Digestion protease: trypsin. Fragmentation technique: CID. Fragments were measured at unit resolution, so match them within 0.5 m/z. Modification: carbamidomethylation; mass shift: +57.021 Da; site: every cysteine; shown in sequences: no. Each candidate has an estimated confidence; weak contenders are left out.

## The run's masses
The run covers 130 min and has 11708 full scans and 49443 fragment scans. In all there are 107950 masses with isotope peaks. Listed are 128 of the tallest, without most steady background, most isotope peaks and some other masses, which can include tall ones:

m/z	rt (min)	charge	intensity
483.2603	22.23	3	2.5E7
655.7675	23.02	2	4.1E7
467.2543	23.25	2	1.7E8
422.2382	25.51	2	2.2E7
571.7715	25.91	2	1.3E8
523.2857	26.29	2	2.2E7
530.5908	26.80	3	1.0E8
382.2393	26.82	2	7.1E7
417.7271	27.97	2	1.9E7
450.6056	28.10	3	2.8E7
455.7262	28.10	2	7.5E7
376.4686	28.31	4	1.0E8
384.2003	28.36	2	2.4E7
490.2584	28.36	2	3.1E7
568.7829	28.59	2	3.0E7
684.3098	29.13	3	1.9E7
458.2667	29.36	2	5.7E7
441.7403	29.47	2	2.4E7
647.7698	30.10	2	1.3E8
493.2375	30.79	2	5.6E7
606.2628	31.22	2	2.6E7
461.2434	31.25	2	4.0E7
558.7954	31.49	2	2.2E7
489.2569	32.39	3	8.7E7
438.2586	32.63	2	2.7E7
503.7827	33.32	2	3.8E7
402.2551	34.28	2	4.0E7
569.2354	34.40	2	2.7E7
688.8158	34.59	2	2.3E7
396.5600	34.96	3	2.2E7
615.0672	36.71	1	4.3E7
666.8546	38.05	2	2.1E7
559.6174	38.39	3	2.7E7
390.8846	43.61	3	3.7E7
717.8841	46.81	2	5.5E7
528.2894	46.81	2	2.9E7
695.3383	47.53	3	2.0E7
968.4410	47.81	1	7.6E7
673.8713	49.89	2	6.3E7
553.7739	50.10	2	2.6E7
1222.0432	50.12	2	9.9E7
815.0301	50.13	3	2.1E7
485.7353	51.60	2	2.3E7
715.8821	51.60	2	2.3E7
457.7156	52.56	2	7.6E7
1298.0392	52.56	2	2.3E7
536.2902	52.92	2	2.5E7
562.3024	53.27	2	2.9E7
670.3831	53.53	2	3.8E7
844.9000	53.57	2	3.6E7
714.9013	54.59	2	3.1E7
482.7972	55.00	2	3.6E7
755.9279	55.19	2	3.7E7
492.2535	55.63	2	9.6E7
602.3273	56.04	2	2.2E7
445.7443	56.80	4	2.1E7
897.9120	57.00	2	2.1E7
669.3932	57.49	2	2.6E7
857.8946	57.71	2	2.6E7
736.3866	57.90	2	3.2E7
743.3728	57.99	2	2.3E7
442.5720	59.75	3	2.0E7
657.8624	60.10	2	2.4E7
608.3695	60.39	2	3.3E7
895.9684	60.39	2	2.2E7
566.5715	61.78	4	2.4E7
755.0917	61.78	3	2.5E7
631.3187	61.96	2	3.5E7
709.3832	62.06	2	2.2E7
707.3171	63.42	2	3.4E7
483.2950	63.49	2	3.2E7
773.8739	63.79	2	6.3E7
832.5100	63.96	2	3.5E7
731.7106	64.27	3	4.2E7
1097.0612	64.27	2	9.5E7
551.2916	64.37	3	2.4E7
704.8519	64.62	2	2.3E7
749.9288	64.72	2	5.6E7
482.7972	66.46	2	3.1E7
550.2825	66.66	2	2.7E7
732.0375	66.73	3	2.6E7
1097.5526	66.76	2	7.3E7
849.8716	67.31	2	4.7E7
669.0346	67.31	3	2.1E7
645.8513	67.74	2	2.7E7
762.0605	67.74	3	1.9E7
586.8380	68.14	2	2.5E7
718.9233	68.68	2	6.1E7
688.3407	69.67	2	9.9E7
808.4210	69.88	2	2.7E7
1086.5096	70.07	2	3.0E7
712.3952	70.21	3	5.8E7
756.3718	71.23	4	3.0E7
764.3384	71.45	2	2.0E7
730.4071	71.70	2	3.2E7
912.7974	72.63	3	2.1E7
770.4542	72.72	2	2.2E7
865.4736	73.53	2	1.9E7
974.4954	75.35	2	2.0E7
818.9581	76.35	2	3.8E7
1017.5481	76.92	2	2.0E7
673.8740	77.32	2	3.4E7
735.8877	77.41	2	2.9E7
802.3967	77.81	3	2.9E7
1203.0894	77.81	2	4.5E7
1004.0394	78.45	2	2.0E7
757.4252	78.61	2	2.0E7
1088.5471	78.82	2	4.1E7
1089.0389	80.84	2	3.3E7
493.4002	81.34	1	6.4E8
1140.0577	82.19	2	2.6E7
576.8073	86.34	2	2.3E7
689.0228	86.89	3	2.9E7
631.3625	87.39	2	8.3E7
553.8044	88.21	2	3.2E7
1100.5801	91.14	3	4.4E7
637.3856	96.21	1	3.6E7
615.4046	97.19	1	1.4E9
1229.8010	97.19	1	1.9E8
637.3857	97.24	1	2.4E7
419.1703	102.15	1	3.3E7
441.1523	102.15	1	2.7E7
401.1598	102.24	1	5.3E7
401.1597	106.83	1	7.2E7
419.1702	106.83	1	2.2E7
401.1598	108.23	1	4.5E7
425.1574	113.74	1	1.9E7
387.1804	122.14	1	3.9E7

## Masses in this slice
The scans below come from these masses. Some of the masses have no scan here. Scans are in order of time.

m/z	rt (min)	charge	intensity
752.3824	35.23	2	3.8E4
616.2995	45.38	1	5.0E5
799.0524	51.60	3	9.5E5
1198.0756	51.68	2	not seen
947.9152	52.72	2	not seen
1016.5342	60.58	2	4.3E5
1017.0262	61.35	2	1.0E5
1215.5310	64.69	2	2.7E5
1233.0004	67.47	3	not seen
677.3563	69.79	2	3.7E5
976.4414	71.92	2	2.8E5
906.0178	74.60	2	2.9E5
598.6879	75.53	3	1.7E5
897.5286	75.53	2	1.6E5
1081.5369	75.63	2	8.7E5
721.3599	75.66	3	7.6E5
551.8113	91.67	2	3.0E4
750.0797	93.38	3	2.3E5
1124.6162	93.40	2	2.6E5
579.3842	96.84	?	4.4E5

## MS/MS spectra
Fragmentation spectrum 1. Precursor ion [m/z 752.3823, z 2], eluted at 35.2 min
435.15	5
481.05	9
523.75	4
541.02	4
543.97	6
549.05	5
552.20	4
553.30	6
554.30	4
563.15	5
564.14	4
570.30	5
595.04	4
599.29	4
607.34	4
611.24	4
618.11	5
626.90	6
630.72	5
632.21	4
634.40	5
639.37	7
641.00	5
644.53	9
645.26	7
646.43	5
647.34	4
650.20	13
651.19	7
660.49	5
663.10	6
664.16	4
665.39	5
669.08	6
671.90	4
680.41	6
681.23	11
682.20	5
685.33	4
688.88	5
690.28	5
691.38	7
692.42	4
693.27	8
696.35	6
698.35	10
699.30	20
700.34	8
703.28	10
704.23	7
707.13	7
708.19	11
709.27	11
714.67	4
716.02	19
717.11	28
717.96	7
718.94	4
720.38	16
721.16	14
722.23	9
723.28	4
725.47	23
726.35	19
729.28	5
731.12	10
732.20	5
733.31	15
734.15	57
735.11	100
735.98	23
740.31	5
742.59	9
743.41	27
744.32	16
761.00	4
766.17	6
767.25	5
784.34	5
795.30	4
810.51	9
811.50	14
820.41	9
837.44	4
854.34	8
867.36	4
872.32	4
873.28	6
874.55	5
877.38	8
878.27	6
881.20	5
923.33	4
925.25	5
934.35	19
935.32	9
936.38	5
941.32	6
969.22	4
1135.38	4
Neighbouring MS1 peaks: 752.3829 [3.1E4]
Assignment: ANIASIGGVASQCQK
How sure: secure
Peak labels: 717.11 y14++ | 743.41 precursor-H2O++ | 934.35 y9+ | 650.20 y5+ | 703.28 y6-H2O+ | 935.32 y9+ M+1 | 820.41 y7+ | 854.34 b10+ | 877.38 y8+ | 651.19 y5+ M+1 | 553.30 b6-NH3+ | 563.15 y4+ | 435.15 y3+ | 570.30 b6+ | 552.20 b6-H2O+ | 837.44 b10-NH3+

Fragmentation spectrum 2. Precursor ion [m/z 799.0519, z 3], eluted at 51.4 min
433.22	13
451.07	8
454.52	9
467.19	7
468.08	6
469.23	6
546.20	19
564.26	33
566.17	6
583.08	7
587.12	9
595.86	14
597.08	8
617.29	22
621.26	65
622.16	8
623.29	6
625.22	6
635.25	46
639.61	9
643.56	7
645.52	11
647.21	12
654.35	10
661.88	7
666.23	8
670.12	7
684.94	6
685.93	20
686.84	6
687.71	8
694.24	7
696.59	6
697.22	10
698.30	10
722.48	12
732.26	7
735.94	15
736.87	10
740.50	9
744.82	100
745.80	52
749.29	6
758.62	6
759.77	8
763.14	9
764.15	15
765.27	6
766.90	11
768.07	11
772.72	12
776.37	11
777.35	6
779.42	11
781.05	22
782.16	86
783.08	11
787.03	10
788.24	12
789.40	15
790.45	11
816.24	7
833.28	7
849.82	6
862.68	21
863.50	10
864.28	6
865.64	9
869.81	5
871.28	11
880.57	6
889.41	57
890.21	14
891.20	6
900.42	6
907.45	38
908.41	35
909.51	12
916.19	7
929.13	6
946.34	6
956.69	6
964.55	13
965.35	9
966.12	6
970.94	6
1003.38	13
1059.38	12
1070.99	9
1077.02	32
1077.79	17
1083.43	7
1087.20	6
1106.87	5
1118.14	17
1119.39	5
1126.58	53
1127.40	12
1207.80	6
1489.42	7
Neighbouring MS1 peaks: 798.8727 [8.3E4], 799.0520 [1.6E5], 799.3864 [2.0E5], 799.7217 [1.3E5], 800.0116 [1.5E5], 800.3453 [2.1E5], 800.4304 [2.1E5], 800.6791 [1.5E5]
Assignment: GKAPIAQQLPGESDSDFADFSSK
How sure: secure
Peak labels: 744.82 y14++ | 889.41 b9-H2O+ | 907.45 b9+ | 890.21 b9-H2O+ M+1 | 595.86 b12++ | 1003.38 y9+ | 964.55 b19++ | 776.37 b8-H2O+ | 871.28 b17++ | 654.35 y6+ | 697.22 b14++ | 639.61 b13++ | 865.64 y16++ | 454.52 b9++ | 740.50 b15++ | 666.23 b7+ | 583.08 y5+ | 467.19 b5+ | 566.17 y5-NH3+

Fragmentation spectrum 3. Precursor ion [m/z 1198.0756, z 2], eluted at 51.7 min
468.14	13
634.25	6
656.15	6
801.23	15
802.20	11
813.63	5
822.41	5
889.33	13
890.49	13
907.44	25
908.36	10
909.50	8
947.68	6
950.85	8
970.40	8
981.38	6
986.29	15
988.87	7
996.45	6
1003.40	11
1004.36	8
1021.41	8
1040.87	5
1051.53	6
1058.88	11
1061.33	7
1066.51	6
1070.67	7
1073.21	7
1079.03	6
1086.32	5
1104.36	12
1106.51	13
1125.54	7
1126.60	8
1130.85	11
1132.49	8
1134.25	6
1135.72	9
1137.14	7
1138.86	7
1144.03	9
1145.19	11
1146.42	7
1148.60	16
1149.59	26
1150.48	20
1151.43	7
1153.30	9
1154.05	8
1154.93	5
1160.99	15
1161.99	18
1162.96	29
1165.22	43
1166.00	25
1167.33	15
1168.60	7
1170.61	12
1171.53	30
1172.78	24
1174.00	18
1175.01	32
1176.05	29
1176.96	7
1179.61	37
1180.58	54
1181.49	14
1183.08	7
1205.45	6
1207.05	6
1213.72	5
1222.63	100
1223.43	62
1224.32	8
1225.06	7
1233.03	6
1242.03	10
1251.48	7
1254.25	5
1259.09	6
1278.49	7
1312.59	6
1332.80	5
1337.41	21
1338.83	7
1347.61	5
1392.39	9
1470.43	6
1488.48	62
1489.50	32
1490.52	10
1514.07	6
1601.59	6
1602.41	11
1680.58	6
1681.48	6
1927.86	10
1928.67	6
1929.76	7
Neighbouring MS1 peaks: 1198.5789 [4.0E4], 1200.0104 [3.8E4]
Assignment: GKAPIAQQLPGESDSDFADFSSK
How sure: probable
Peak labels: 1488.48 y14+ | 1489.50 y14+ M+1 | 907.44 b9+ | 986.29 y9-NH3+ or b10-H2O+ | 801.23 y7+ | 468.14 y4+ | 890.49 b9-NH3+ | 889.33 b9-H2O+ | 1003.40 y9+ | 1927.86 b19+ | 908.36 b9+ M+1 | 1392.39 b14+ | 1021.41 y19++ | 1205.45 y11+ | 1601.59 y15+ | 1470.43 y14-H2O+

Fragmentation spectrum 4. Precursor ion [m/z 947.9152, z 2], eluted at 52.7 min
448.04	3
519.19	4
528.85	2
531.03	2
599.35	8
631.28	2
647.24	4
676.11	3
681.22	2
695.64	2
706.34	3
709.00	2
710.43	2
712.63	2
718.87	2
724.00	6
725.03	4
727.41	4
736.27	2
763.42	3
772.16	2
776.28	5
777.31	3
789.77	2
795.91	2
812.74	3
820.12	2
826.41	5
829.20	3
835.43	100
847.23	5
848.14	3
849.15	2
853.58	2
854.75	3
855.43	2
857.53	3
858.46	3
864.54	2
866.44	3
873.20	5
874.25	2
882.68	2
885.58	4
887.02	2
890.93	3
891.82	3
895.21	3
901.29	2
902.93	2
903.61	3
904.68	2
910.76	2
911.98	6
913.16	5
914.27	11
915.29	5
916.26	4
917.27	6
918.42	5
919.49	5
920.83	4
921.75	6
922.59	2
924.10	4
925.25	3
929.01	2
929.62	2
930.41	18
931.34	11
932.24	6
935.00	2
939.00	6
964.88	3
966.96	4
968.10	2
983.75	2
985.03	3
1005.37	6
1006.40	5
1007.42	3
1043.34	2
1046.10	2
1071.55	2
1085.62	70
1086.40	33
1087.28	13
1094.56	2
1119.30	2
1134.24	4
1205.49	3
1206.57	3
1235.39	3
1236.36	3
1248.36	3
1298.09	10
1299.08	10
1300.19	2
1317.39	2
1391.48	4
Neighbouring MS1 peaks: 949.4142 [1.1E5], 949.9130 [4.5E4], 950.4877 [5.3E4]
Assignment: MGLNDETESAAEQAWSR
How sure: probable
Peak labels: 1005.37 y9+ | 847.23 y7+ | 776.28 y6+ | 519.19 y4+ | 647.24 y5+ | 1235.39 y11+ | 848.14 y7+ M+1 | 1236.36 y11+ M+1 | 448.04 y3+ | 777.31 y6+ M+1 | 1248.36 b12+ | 1119.30 b11+ | 531.03 b5+

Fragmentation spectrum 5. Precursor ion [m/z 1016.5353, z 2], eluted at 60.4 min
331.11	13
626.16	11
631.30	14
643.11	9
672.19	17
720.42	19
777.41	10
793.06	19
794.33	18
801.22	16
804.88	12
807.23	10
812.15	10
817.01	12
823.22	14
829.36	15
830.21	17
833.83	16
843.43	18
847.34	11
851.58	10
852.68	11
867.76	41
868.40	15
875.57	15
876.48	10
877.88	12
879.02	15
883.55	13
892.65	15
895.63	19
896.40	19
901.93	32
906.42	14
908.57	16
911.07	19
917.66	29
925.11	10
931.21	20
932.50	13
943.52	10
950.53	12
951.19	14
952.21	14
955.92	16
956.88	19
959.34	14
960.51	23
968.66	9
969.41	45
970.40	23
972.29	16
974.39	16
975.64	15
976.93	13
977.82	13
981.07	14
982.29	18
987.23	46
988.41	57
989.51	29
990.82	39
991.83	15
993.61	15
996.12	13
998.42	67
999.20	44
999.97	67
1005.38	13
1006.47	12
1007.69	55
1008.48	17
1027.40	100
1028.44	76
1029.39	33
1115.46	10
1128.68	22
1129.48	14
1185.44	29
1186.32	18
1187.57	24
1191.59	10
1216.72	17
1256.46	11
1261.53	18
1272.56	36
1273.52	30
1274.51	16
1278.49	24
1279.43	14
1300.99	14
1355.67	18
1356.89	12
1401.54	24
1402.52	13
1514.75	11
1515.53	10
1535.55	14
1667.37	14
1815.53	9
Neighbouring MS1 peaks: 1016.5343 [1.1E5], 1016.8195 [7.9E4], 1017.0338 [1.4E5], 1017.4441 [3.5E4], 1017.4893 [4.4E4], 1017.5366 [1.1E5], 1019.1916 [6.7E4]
Assignment: IVGTFLESGTPEENNLIAK
How sure: secure
Peak labels: 1027.40 y9+ | 1028.44 y9+ M+1 | 1007.69 precursor-H2O++ | 1272.56 y12+ | 1273.52 y12+ M+1 | 1185.44 y11+ | 1401.54 y13+ | 1186.32 y11+ M+1 | 672.19 y6+ | 801.22 y7+ | 829.36 b8-H2O+ | 631.30 b6+ | 1402.52 y13+ M+1 | 331.11 y3+ | 1005.38 b10+ | 1514.75 y14+ | 847.34 b8+

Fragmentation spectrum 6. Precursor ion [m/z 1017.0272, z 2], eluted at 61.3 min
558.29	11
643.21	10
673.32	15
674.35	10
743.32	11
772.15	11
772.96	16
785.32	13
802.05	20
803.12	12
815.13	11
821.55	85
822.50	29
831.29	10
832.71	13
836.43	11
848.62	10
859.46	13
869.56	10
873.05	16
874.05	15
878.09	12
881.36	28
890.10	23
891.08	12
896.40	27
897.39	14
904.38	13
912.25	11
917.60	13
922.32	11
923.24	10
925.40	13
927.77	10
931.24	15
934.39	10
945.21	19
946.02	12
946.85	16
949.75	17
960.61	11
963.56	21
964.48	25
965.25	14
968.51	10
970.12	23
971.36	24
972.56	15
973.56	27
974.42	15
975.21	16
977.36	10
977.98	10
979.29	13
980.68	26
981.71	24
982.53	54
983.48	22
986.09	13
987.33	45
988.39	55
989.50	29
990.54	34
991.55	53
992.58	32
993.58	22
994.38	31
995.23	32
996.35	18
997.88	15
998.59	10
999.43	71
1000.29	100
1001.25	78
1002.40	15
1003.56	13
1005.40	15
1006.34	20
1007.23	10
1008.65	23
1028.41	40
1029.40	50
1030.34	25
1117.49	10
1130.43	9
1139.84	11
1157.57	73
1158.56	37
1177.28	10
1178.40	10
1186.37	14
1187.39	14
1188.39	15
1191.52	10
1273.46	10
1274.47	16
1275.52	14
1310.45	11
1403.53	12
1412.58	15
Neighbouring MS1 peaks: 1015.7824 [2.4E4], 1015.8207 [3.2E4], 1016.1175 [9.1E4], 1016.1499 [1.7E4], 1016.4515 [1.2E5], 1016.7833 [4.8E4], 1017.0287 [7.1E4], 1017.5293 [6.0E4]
Assignment: IVGTFLESGTPEEN[Deamidated]NLIAK
How sure: uncertain
Competing matches: IVGTFLESGTPEENN[Deamidated]LIAK (outside chance)
Peak labels under the best match: 1028.41 y9+ | 1005.40 b10+ | 673.32 y6+ | 904.38 b9+ | 558.29 y5+ | 1273.46 y12+

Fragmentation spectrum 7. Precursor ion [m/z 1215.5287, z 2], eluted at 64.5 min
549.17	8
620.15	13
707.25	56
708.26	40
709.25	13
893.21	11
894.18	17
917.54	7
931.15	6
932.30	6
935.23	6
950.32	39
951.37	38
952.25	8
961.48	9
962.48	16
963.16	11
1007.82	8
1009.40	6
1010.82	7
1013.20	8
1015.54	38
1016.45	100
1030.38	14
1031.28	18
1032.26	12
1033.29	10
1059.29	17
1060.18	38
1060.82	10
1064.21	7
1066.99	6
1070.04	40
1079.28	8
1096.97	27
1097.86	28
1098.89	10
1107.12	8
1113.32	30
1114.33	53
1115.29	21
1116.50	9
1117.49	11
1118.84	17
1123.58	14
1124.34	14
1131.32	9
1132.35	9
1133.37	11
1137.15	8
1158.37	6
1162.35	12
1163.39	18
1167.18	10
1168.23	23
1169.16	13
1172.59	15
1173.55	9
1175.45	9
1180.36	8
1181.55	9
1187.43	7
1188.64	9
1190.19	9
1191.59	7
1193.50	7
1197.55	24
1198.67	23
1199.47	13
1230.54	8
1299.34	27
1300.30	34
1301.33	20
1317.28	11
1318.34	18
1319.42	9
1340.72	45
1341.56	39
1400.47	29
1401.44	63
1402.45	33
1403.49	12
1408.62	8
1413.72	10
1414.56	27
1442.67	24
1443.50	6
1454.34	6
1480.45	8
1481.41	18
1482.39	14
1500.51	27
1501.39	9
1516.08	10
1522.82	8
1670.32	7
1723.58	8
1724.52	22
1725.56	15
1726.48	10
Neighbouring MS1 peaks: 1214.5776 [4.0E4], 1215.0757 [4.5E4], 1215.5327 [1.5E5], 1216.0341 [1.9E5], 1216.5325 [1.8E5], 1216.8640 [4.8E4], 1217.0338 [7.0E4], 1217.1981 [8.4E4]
Assignment: VVDSPCCLVTGEYGWSANMER
How sure: secure
Peak labels: 707.25 y6+ | 950.32 y8+ | 1015.54 y17++ | 1113.32 y9+ | 1400.47 y12+ | 1299.34 y11+ or b12-H2O+ | 1030.38 b9+ | 620.15 y5+ | 893.21 y7+ | 1131.32 b10+ | 1480.45 b13+ | 549.17 y4+ | 1723.58 b15+ | 932.30 y8-H2O+

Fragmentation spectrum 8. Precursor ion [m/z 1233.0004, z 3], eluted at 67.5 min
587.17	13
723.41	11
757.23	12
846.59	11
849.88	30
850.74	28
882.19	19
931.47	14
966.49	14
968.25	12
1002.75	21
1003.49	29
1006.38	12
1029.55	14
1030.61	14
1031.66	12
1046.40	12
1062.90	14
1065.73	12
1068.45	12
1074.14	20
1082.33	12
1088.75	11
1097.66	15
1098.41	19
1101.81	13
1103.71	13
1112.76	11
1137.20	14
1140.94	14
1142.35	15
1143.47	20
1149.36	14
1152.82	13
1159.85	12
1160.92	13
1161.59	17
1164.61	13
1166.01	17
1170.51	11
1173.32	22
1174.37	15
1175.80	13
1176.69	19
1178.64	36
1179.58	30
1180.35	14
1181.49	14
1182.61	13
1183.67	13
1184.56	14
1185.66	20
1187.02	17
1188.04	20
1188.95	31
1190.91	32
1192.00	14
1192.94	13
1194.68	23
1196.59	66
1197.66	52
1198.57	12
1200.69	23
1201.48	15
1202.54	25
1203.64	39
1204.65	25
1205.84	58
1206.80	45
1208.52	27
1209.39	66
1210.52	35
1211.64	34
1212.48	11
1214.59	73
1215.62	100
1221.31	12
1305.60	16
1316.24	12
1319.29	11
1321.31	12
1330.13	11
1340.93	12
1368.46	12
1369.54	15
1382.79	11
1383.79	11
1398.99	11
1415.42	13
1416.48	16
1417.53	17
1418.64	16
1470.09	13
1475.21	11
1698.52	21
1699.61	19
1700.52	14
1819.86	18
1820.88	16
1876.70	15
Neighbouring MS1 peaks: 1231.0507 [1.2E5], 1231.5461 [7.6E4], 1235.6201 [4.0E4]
Assignment: ESLTVARPPEVSAPDAAALPVAALTAHQALTQSANVK at M+2
How sure: outside chance
Competing matches: ESLTVARPPEVSAPDAAALPVAALTAHQ[Deamidated]ALTQSANVK at M+1 (outside chance)
Peak labels under the best match: 1215.62 y25++ | 1214.59 b25++ | 1196.59 y11+ | 1205.84 b25-H2O++ | 1197.66 y11+ M+1 | 1002.75 y20++ | 882.19 b18++ | 1819.86 y18+ | 1161.59 b11-H2O+ | 1820.88 y18+ M+1 | 931.47 y9+ | 1470.09 y30++ | 757.23 b7+ | 1382.79 b28++ | 846.59 b17++

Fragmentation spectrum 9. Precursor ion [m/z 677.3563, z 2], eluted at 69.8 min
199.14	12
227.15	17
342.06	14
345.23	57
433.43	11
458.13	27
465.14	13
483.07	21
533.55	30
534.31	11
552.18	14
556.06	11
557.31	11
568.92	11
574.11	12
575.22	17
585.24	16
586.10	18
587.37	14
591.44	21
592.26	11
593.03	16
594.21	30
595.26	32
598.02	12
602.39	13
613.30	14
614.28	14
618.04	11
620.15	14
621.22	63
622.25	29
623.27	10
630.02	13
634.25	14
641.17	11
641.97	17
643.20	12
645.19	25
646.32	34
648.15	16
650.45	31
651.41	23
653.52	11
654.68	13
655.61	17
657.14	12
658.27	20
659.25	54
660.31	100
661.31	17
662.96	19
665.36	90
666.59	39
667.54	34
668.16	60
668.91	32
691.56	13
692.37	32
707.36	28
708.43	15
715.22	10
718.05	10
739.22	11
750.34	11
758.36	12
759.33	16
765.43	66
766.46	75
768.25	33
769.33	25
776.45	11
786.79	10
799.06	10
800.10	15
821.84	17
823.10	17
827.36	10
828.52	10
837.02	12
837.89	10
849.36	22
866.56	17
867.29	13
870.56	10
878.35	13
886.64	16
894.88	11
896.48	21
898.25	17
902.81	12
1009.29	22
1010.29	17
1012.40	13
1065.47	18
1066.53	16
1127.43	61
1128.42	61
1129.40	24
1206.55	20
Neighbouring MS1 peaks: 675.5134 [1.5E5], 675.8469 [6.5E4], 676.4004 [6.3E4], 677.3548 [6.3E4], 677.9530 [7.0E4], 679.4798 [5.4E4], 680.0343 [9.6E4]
Assignment: LLDDEFYIGLR
How sure: secure
Peak labels: 621.22 y5+ | 1127.43 y9+ | 668.16 precursor-H2O++ | 345.23 y3+ | 768.25 y6+ | 622.25 y5+ M+1 | 458.13 y4+ | 1009.29 b8+ | 586.10 b5+ | 227.15 b2+ | 1010.29 b8+ M+1 | 342.06 b3+ | 1012.40 y8+ | 199.14 a2+ | 715.22 b6-H2O+

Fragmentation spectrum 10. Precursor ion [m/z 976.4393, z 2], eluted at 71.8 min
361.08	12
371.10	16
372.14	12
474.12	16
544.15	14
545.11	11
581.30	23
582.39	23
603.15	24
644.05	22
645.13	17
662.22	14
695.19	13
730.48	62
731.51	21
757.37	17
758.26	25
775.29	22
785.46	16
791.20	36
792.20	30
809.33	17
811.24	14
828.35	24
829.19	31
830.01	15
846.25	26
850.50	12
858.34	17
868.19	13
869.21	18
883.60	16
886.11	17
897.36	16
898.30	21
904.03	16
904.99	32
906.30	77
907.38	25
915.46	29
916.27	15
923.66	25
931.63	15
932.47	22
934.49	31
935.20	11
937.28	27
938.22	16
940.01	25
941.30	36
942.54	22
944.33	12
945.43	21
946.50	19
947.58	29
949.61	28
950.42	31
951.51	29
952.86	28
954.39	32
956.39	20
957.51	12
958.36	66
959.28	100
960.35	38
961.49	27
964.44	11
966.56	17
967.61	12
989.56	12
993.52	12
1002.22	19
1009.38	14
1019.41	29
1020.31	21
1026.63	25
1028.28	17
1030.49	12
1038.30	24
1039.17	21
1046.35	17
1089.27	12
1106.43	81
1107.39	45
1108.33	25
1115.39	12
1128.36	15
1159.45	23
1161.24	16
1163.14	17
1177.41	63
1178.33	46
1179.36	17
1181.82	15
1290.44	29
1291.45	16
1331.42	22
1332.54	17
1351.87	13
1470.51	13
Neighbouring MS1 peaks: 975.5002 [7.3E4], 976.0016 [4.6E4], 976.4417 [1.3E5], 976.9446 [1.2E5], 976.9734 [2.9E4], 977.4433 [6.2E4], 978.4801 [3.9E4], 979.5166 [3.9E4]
Assignment: SEMENALASLDGMELEGR
How sure: secure
Peak labels: 1106.43 y10+ | 906.30 y8+ | 1177.41 y11+ | 1178.33 y11+ M+1 | 1107.39 y10+ M+1 | 791.20 y7+ | 829.19 b8-NH3+ | 1290.44 y12+ | 1019.41 y9+ | 846.25 b8+ | 758.26 b7-NH3+ | 907.38 y8+ M+1 | 603.15 y5+ | 1159.45 y11-H2O+ | 644.05 b6-H2O+ | 775.29 b7+ | 1331.42 b13-H2O+ | 1020.31 y9+ M+1 | 1332.54 b13-H2O+ M+1 | 1046.35 b10+ | 474.12 y4+ | 1291.45 y12+ M+1 | 830.01 b8-NH3+ M+1 | 662.22 b6+ | 361.08 y3+

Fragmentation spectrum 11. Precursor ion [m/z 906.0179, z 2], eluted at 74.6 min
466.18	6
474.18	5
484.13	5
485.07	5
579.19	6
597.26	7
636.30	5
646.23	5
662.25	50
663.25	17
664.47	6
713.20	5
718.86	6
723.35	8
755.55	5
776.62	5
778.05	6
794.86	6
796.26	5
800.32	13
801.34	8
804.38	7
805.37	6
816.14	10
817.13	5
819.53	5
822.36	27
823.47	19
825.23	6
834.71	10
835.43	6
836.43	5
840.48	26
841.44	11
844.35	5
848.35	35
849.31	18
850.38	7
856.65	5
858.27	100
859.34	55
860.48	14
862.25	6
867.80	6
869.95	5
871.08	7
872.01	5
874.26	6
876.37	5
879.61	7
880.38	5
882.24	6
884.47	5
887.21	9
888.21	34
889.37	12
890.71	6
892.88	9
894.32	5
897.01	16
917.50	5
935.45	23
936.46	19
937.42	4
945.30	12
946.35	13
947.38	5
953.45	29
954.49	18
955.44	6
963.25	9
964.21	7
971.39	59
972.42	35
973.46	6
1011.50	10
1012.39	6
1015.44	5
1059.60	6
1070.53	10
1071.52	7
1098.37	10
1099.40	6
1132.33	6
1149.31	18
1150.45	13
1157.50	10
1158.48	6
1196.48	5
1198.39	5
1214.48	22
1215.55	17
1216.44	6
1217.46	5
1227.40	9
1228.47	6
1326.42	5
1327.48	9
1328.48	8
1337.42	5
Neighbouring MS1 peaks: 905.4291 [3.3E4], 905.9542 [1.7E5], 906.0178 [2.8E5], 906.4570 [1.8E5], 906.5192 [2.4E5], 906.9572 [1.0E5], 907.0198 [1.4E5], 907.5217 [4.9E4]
Assignment: VIGTLLGSVLPDGTVDVR
How sure: secure
Peak labels: 858.27 y8+ | 971.39 y9+ | 859.34 y8+ M+1 | 972.42 y9+ M+1 | 953.45 b10+ | 822.36 b9-H2O+ | 840.48 b9+ | 935.45 b10-H2O+ | 1214.48 y12+ | 954.49 b10+ M+1 | 1215.55 y12+ M+1 | 897.01 precursor-H2O++ | 800.32 y16++ | 841.44 b9+ M+1 | 1157.50 y11+ | 1070.53 y10+ | 1327.48 y13+ | 723.35 b8-H2O+ | 1328.48 y13+ M+1 | 597.26 b6+ | 1071.52 y10+ M+1 | 1158.48 y11+ M+1 | 466.18 b5-H2O+ | 1196.48 y12-H2O+ | 646.23 y6+ | 484.13 b5+ | 636.30 b7-H2O+

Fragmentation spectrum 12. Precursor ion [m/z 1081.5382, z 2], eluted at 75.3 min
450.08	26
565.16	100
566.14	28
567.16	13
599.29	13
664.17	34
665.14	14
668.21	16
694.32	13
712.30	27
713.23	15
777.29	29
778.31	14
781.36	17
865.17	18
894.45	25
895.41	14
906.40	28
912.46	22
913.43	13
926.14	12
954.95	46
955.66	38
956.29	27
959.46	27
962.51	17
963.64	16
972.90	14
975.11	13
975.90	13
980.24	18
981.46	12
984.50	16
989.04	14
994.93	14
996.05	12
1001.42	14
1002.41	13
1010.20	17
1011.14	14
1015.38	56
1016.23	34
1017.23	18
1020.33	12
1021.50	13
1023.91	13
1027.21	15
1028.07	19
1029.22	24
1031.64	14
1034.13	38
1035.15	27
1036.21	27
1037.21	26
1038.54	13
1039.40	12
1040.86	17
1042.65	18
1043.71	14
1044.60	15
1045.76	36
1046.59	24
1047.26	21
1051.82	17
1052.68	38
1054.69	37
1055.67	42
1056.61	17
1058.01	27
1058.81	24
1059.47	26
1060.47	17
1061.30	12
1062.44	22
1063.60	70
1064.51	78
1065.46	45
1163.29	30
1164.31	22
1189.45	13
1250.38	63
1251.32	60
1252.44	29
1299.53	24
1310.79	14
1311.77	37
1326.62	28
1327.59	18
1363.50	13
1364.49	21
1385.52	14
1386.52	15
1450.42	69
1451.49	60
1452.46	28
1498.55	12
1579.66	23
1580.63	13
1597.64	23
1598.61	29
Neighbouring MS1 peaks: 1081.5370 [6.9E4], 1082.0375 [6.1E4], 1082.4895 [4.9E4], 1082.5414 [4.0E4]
Assignment: IVTGDLISLSEQELVDCDR
How sure: secure
Peak labels: 565.16 y4+ | 1450.42 y12+ | 1250.38 y10+ | 1451.49 y12+ M+1 | 1251.32 y10+ M+1 | 1034.13 y8+ | 664.17 y5+ | 1163.29 y9+ | 777.29 y6+ | 906.40 y7+ | 566.14 y4+ M+1 | 712.30 b7+ | 1035.15 y8+ M+1 | 450.08 y3+ | 894.45 b9-H2O+ | 1579.66 b15-H2O+ | 1597.64 b15+ | 1164.31 y9+ M+1 | 912.46 b9+ | 781.36 b8-H2O+ | 1386.52 b13+ M+1 | 713.23 b7+ M+1 | 665.14 y5+ M+1 | 1385.52 b13+ | 778.31 y6+ M+1 | 895.41 b9-H2O+ M+1 | 1363.50 y11+ | 913.43 b9+ M+1 | 694.32 b7-H2O+ | 599.29 b6+ | 1580.63 b15-H2O+ M+1 | 1498.55 b14+

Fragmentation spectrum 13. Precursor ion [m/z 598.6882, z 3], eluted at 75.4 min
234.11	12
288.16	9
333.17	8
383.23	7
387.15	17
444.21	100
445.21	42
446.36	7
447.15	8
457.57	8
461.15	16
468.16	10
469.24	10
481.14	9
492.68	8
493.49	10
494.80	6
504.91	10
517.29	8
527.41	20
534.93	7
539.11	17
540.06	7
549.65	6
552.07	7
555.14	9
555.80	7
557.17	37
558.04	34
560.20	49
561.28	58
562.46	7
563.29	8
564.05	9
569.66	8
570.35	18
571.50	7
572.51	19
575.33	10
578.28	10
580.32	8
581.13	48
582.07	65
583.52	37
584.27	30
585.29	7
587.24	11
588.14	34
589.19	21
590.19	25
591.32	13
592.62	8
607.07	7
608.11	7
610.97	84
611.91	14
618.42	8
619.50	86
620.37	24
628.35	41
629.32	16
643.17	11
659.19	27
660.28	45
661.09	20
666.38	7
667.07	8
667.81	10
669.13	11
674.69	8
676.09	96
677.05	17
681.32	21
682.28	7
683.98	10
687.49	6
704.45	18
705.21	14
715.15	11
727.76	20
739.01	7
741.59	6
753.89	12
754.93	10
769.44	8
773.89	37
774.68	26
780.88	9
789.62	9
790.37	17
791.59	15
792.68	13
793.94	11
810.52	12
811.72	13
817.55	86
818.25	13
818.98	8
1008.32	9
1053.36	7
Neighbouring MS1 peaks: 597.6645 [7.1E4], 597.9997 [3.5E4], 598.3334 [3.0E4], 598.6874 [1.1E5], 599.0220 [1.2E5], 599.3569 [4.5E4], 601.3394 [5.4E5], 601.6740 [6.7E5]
Assignment: VIQQLVENEIALGVLR
How sure: secure
Peak labels: 444.21 y4+ | 676.09 b12++ | 619.50 b11++ | 445.21 y4+ M+1 | 628.35 y6+ | 557.17 y10++ or y5+ | 583.52 b10++ | 681.32 b6+ | 527.41 b9++ | 704.45 b13++ | 387.15 y3+ | 629.32 y6+ M+1 | 810.52 b15++ or b7+ | 753.89 b14++ | 469.24 b4+ | 288.16 y2+ | 592.62 precursor-H2O+++ | 492.68 y9++ | 682.28 b6+ M+1 | 1053.36 b9+

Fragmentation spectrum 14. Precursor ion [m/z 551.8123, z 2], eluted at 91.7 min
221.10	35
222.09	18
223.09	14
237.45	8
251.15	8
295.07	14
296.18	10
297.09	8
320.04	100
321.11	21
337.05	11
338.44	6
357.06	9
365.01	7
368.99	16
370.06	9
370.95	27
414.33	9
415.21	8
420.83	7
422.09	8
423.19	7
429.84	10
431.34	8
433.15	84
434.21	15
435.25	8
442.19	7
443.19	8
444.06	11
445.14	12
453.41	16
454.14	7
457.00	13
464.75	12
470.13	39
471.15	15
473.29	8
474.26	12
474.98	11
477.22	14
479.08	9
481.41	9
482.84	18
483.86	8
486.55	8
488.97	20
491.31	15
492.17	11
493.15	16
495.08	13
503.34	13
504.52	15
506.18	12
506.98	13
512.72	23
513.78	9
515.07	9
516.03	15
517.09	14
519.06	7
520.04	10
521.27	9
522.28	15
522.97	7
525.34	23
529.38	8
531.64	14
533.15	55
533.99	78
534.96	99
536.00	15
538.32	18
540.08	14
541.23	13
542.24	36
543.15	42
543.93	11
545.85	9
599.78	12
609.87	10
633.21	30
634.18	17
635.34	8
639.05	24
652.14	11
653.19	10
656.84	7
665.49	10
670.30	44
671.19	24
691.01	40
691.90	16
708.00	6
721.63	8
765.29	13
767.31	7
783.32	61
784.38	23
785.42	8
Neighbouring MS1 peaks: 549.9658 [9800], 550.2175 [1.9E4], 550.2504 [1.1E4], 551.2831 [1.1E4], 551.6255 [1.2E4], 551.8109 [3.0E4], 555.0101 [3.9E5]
Assignment: GIADLSILPGF
How sure: probable
Peak labels: 320.04 y3+ | 433.15 y4+ | 783.32 b8+ | 670.30 b7+ | 543.15 precursor-H2O++ | 470.13 b5+ | 633.21 y6+ | 671.19 b7+ M+1 | 784.38 b8+ M+1 | 471.15 b5+ M+1 | 434.21 y4+ M+1 | 357.06 b4+ | 442.19 a5+

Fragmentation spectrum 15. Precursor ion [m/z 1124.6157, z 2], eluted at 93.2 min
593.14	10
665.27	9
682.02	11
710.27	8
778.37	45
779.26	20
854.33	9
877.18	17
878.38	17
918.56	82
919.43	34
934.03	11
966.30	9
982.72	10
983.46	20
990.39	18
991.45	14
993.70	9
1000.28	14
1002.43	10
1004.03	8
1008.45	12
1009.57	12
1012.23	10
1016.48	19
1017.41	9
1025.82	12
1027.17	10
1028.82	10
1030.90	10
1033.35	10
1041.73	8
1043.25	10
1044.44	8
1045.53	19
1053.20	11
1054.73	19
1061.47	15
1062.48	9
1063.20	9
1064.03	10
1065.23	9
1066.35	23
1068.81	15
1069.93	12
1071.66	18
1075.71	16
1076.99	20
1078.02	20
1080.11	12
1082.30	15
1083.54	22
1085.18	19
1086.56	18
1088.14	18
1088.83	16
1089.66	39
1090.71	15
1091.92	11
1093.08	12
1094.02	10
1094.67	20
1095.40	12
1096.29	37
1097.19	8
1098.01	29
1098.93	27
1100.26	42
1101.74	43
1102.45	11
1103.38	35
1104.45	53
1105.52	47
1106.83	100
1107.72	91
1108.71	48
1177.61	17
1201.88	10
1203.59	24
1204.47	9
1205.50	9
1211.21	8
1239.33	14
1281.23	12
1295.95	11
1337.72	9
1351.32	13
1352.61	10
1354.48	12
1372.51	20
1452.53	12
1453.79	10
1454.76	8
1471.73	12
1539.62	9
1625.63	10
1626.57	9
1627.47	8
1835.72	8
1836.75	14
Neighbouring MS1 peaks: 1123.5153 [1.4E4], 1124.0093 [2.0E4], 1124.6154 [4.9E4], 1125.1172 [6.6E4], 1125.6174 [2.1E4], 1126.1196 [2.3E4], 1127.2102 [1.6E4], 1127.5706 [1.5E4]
Assignment: GLIEPISSTFVNLVNADFIAK
How sure: secure
Peak labels: 918.56 y17++ | 1104.45 y10+ | 1105.52 y10+ M+1 | 778.37 y7+ | 1096.29 y20++ | 1203.59 y11+ | 779.26 y7+ M+1 | 1045.53 b10+ | 1086.56 y10-H2O+ | 990.39 y9+ | 991.45 y9+ M+1 | 1453.79 b14-NH3+ | 593.14 y5+ | 1625.63 y15+ | 1626.57 y15+ M+1 | 1204.47 y11+ M+1 | 710.27 b7+ | 1454.76 b14-NH3+ M+1

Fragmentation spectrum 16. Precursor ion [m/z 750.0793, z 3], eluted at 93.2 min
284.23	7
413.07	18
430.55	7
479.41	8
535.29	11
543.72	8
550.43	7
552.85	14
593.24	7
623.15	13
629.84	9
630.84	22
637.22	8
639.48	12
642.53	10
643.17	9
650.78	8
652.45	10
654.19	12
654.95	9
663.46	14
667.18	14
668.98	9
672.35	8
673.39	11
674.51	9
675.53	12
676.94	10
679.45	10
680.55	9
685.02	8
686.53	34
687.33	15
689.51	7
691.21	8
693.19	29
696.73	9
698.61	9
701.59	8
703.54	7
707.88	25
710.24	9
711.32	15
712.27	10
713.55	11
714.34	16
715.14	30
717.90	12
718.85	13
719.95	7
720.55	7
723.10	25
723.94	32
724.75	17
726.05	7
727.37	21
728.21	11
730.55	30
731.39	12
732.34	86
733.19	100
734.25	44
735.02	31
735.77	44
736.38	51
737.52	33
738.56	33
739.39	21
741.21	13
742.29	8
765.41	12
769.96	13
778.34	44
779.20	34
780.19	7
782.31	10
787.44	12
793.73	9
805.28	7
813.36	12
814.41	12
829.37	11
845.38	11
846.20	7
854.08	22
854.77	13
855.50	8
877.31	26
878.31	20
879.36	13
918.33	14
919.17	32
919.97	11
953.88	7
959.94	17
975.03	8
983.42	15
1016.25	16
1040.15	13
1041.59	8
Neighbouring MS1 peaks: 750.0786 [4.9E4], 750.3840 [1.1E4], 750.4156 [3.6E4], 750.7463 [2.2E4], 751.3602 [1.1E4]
Same neutral mass as scan 15, in a different charge state and at about the same time. Recurring here: scan 15's b7+, y5+, y7+ and y17++.
Assignment: GLIEPISSTFVNLVNADFIAK
How sure: probable
Peak labels: 736.38 b14++ | 778.34 y7+ | 686.53 b13++ | 877.31 y8+ | 413.07 b4+ | 1016.25 b19++ | 552.85 y10++ | 918.33 y17++ | 769.96 y14++ | 623.15 b6+ | 813.36 y15++ | 629.84 b12++ | 710.24 b7+ | 593.24 y5+ | 284.23 b3+

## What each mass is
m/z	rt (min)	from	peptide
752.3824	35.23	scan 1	ANIASIGGVASQCQK
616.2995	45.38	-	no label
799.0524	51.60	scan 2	GKAPIAQQLPGESDSDFADFSSK
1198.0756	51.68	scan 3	GKAPIAQQLPGESDSDFADFSSK
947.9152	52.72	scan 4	MGLNDETESAAEQAWSR
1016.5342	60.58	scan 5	IVGTFLESGTPEENNLIAK
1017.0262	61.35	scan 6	IVGTFLESGTPEEN[Deamidated]NLIAK (only a guess)
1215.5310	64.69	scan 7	VVDSPCCLVTGEYGWSANMER
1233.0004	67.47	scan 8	ESLTVARPPEVSAPDAAALPVAALTAHQALTQSANVK at M+2 (only a guess)
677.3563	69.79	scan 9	LLDDEFYIGLR
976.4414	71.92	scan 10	SEMENALASLDGMELEGR
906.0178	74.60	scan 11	VIGTLLGSVLPDGTVDVR
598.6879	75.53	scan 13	VIQQLVENEIALGVLR
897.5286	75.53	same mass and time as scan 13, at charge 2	VIQQLVENEIALGVLR
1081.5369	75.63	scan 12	IVTGDLISLSEQELVDCDR
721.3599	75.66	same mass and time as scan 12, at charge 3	IVTGDLISLSEQELVDCDR
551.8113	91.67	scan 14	GIADLSILPGF
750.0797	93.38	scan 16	GLIEPISSTFVNLVNADFIAK
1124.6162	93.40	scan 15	GLIEPISSTFVNLVNADFIAK
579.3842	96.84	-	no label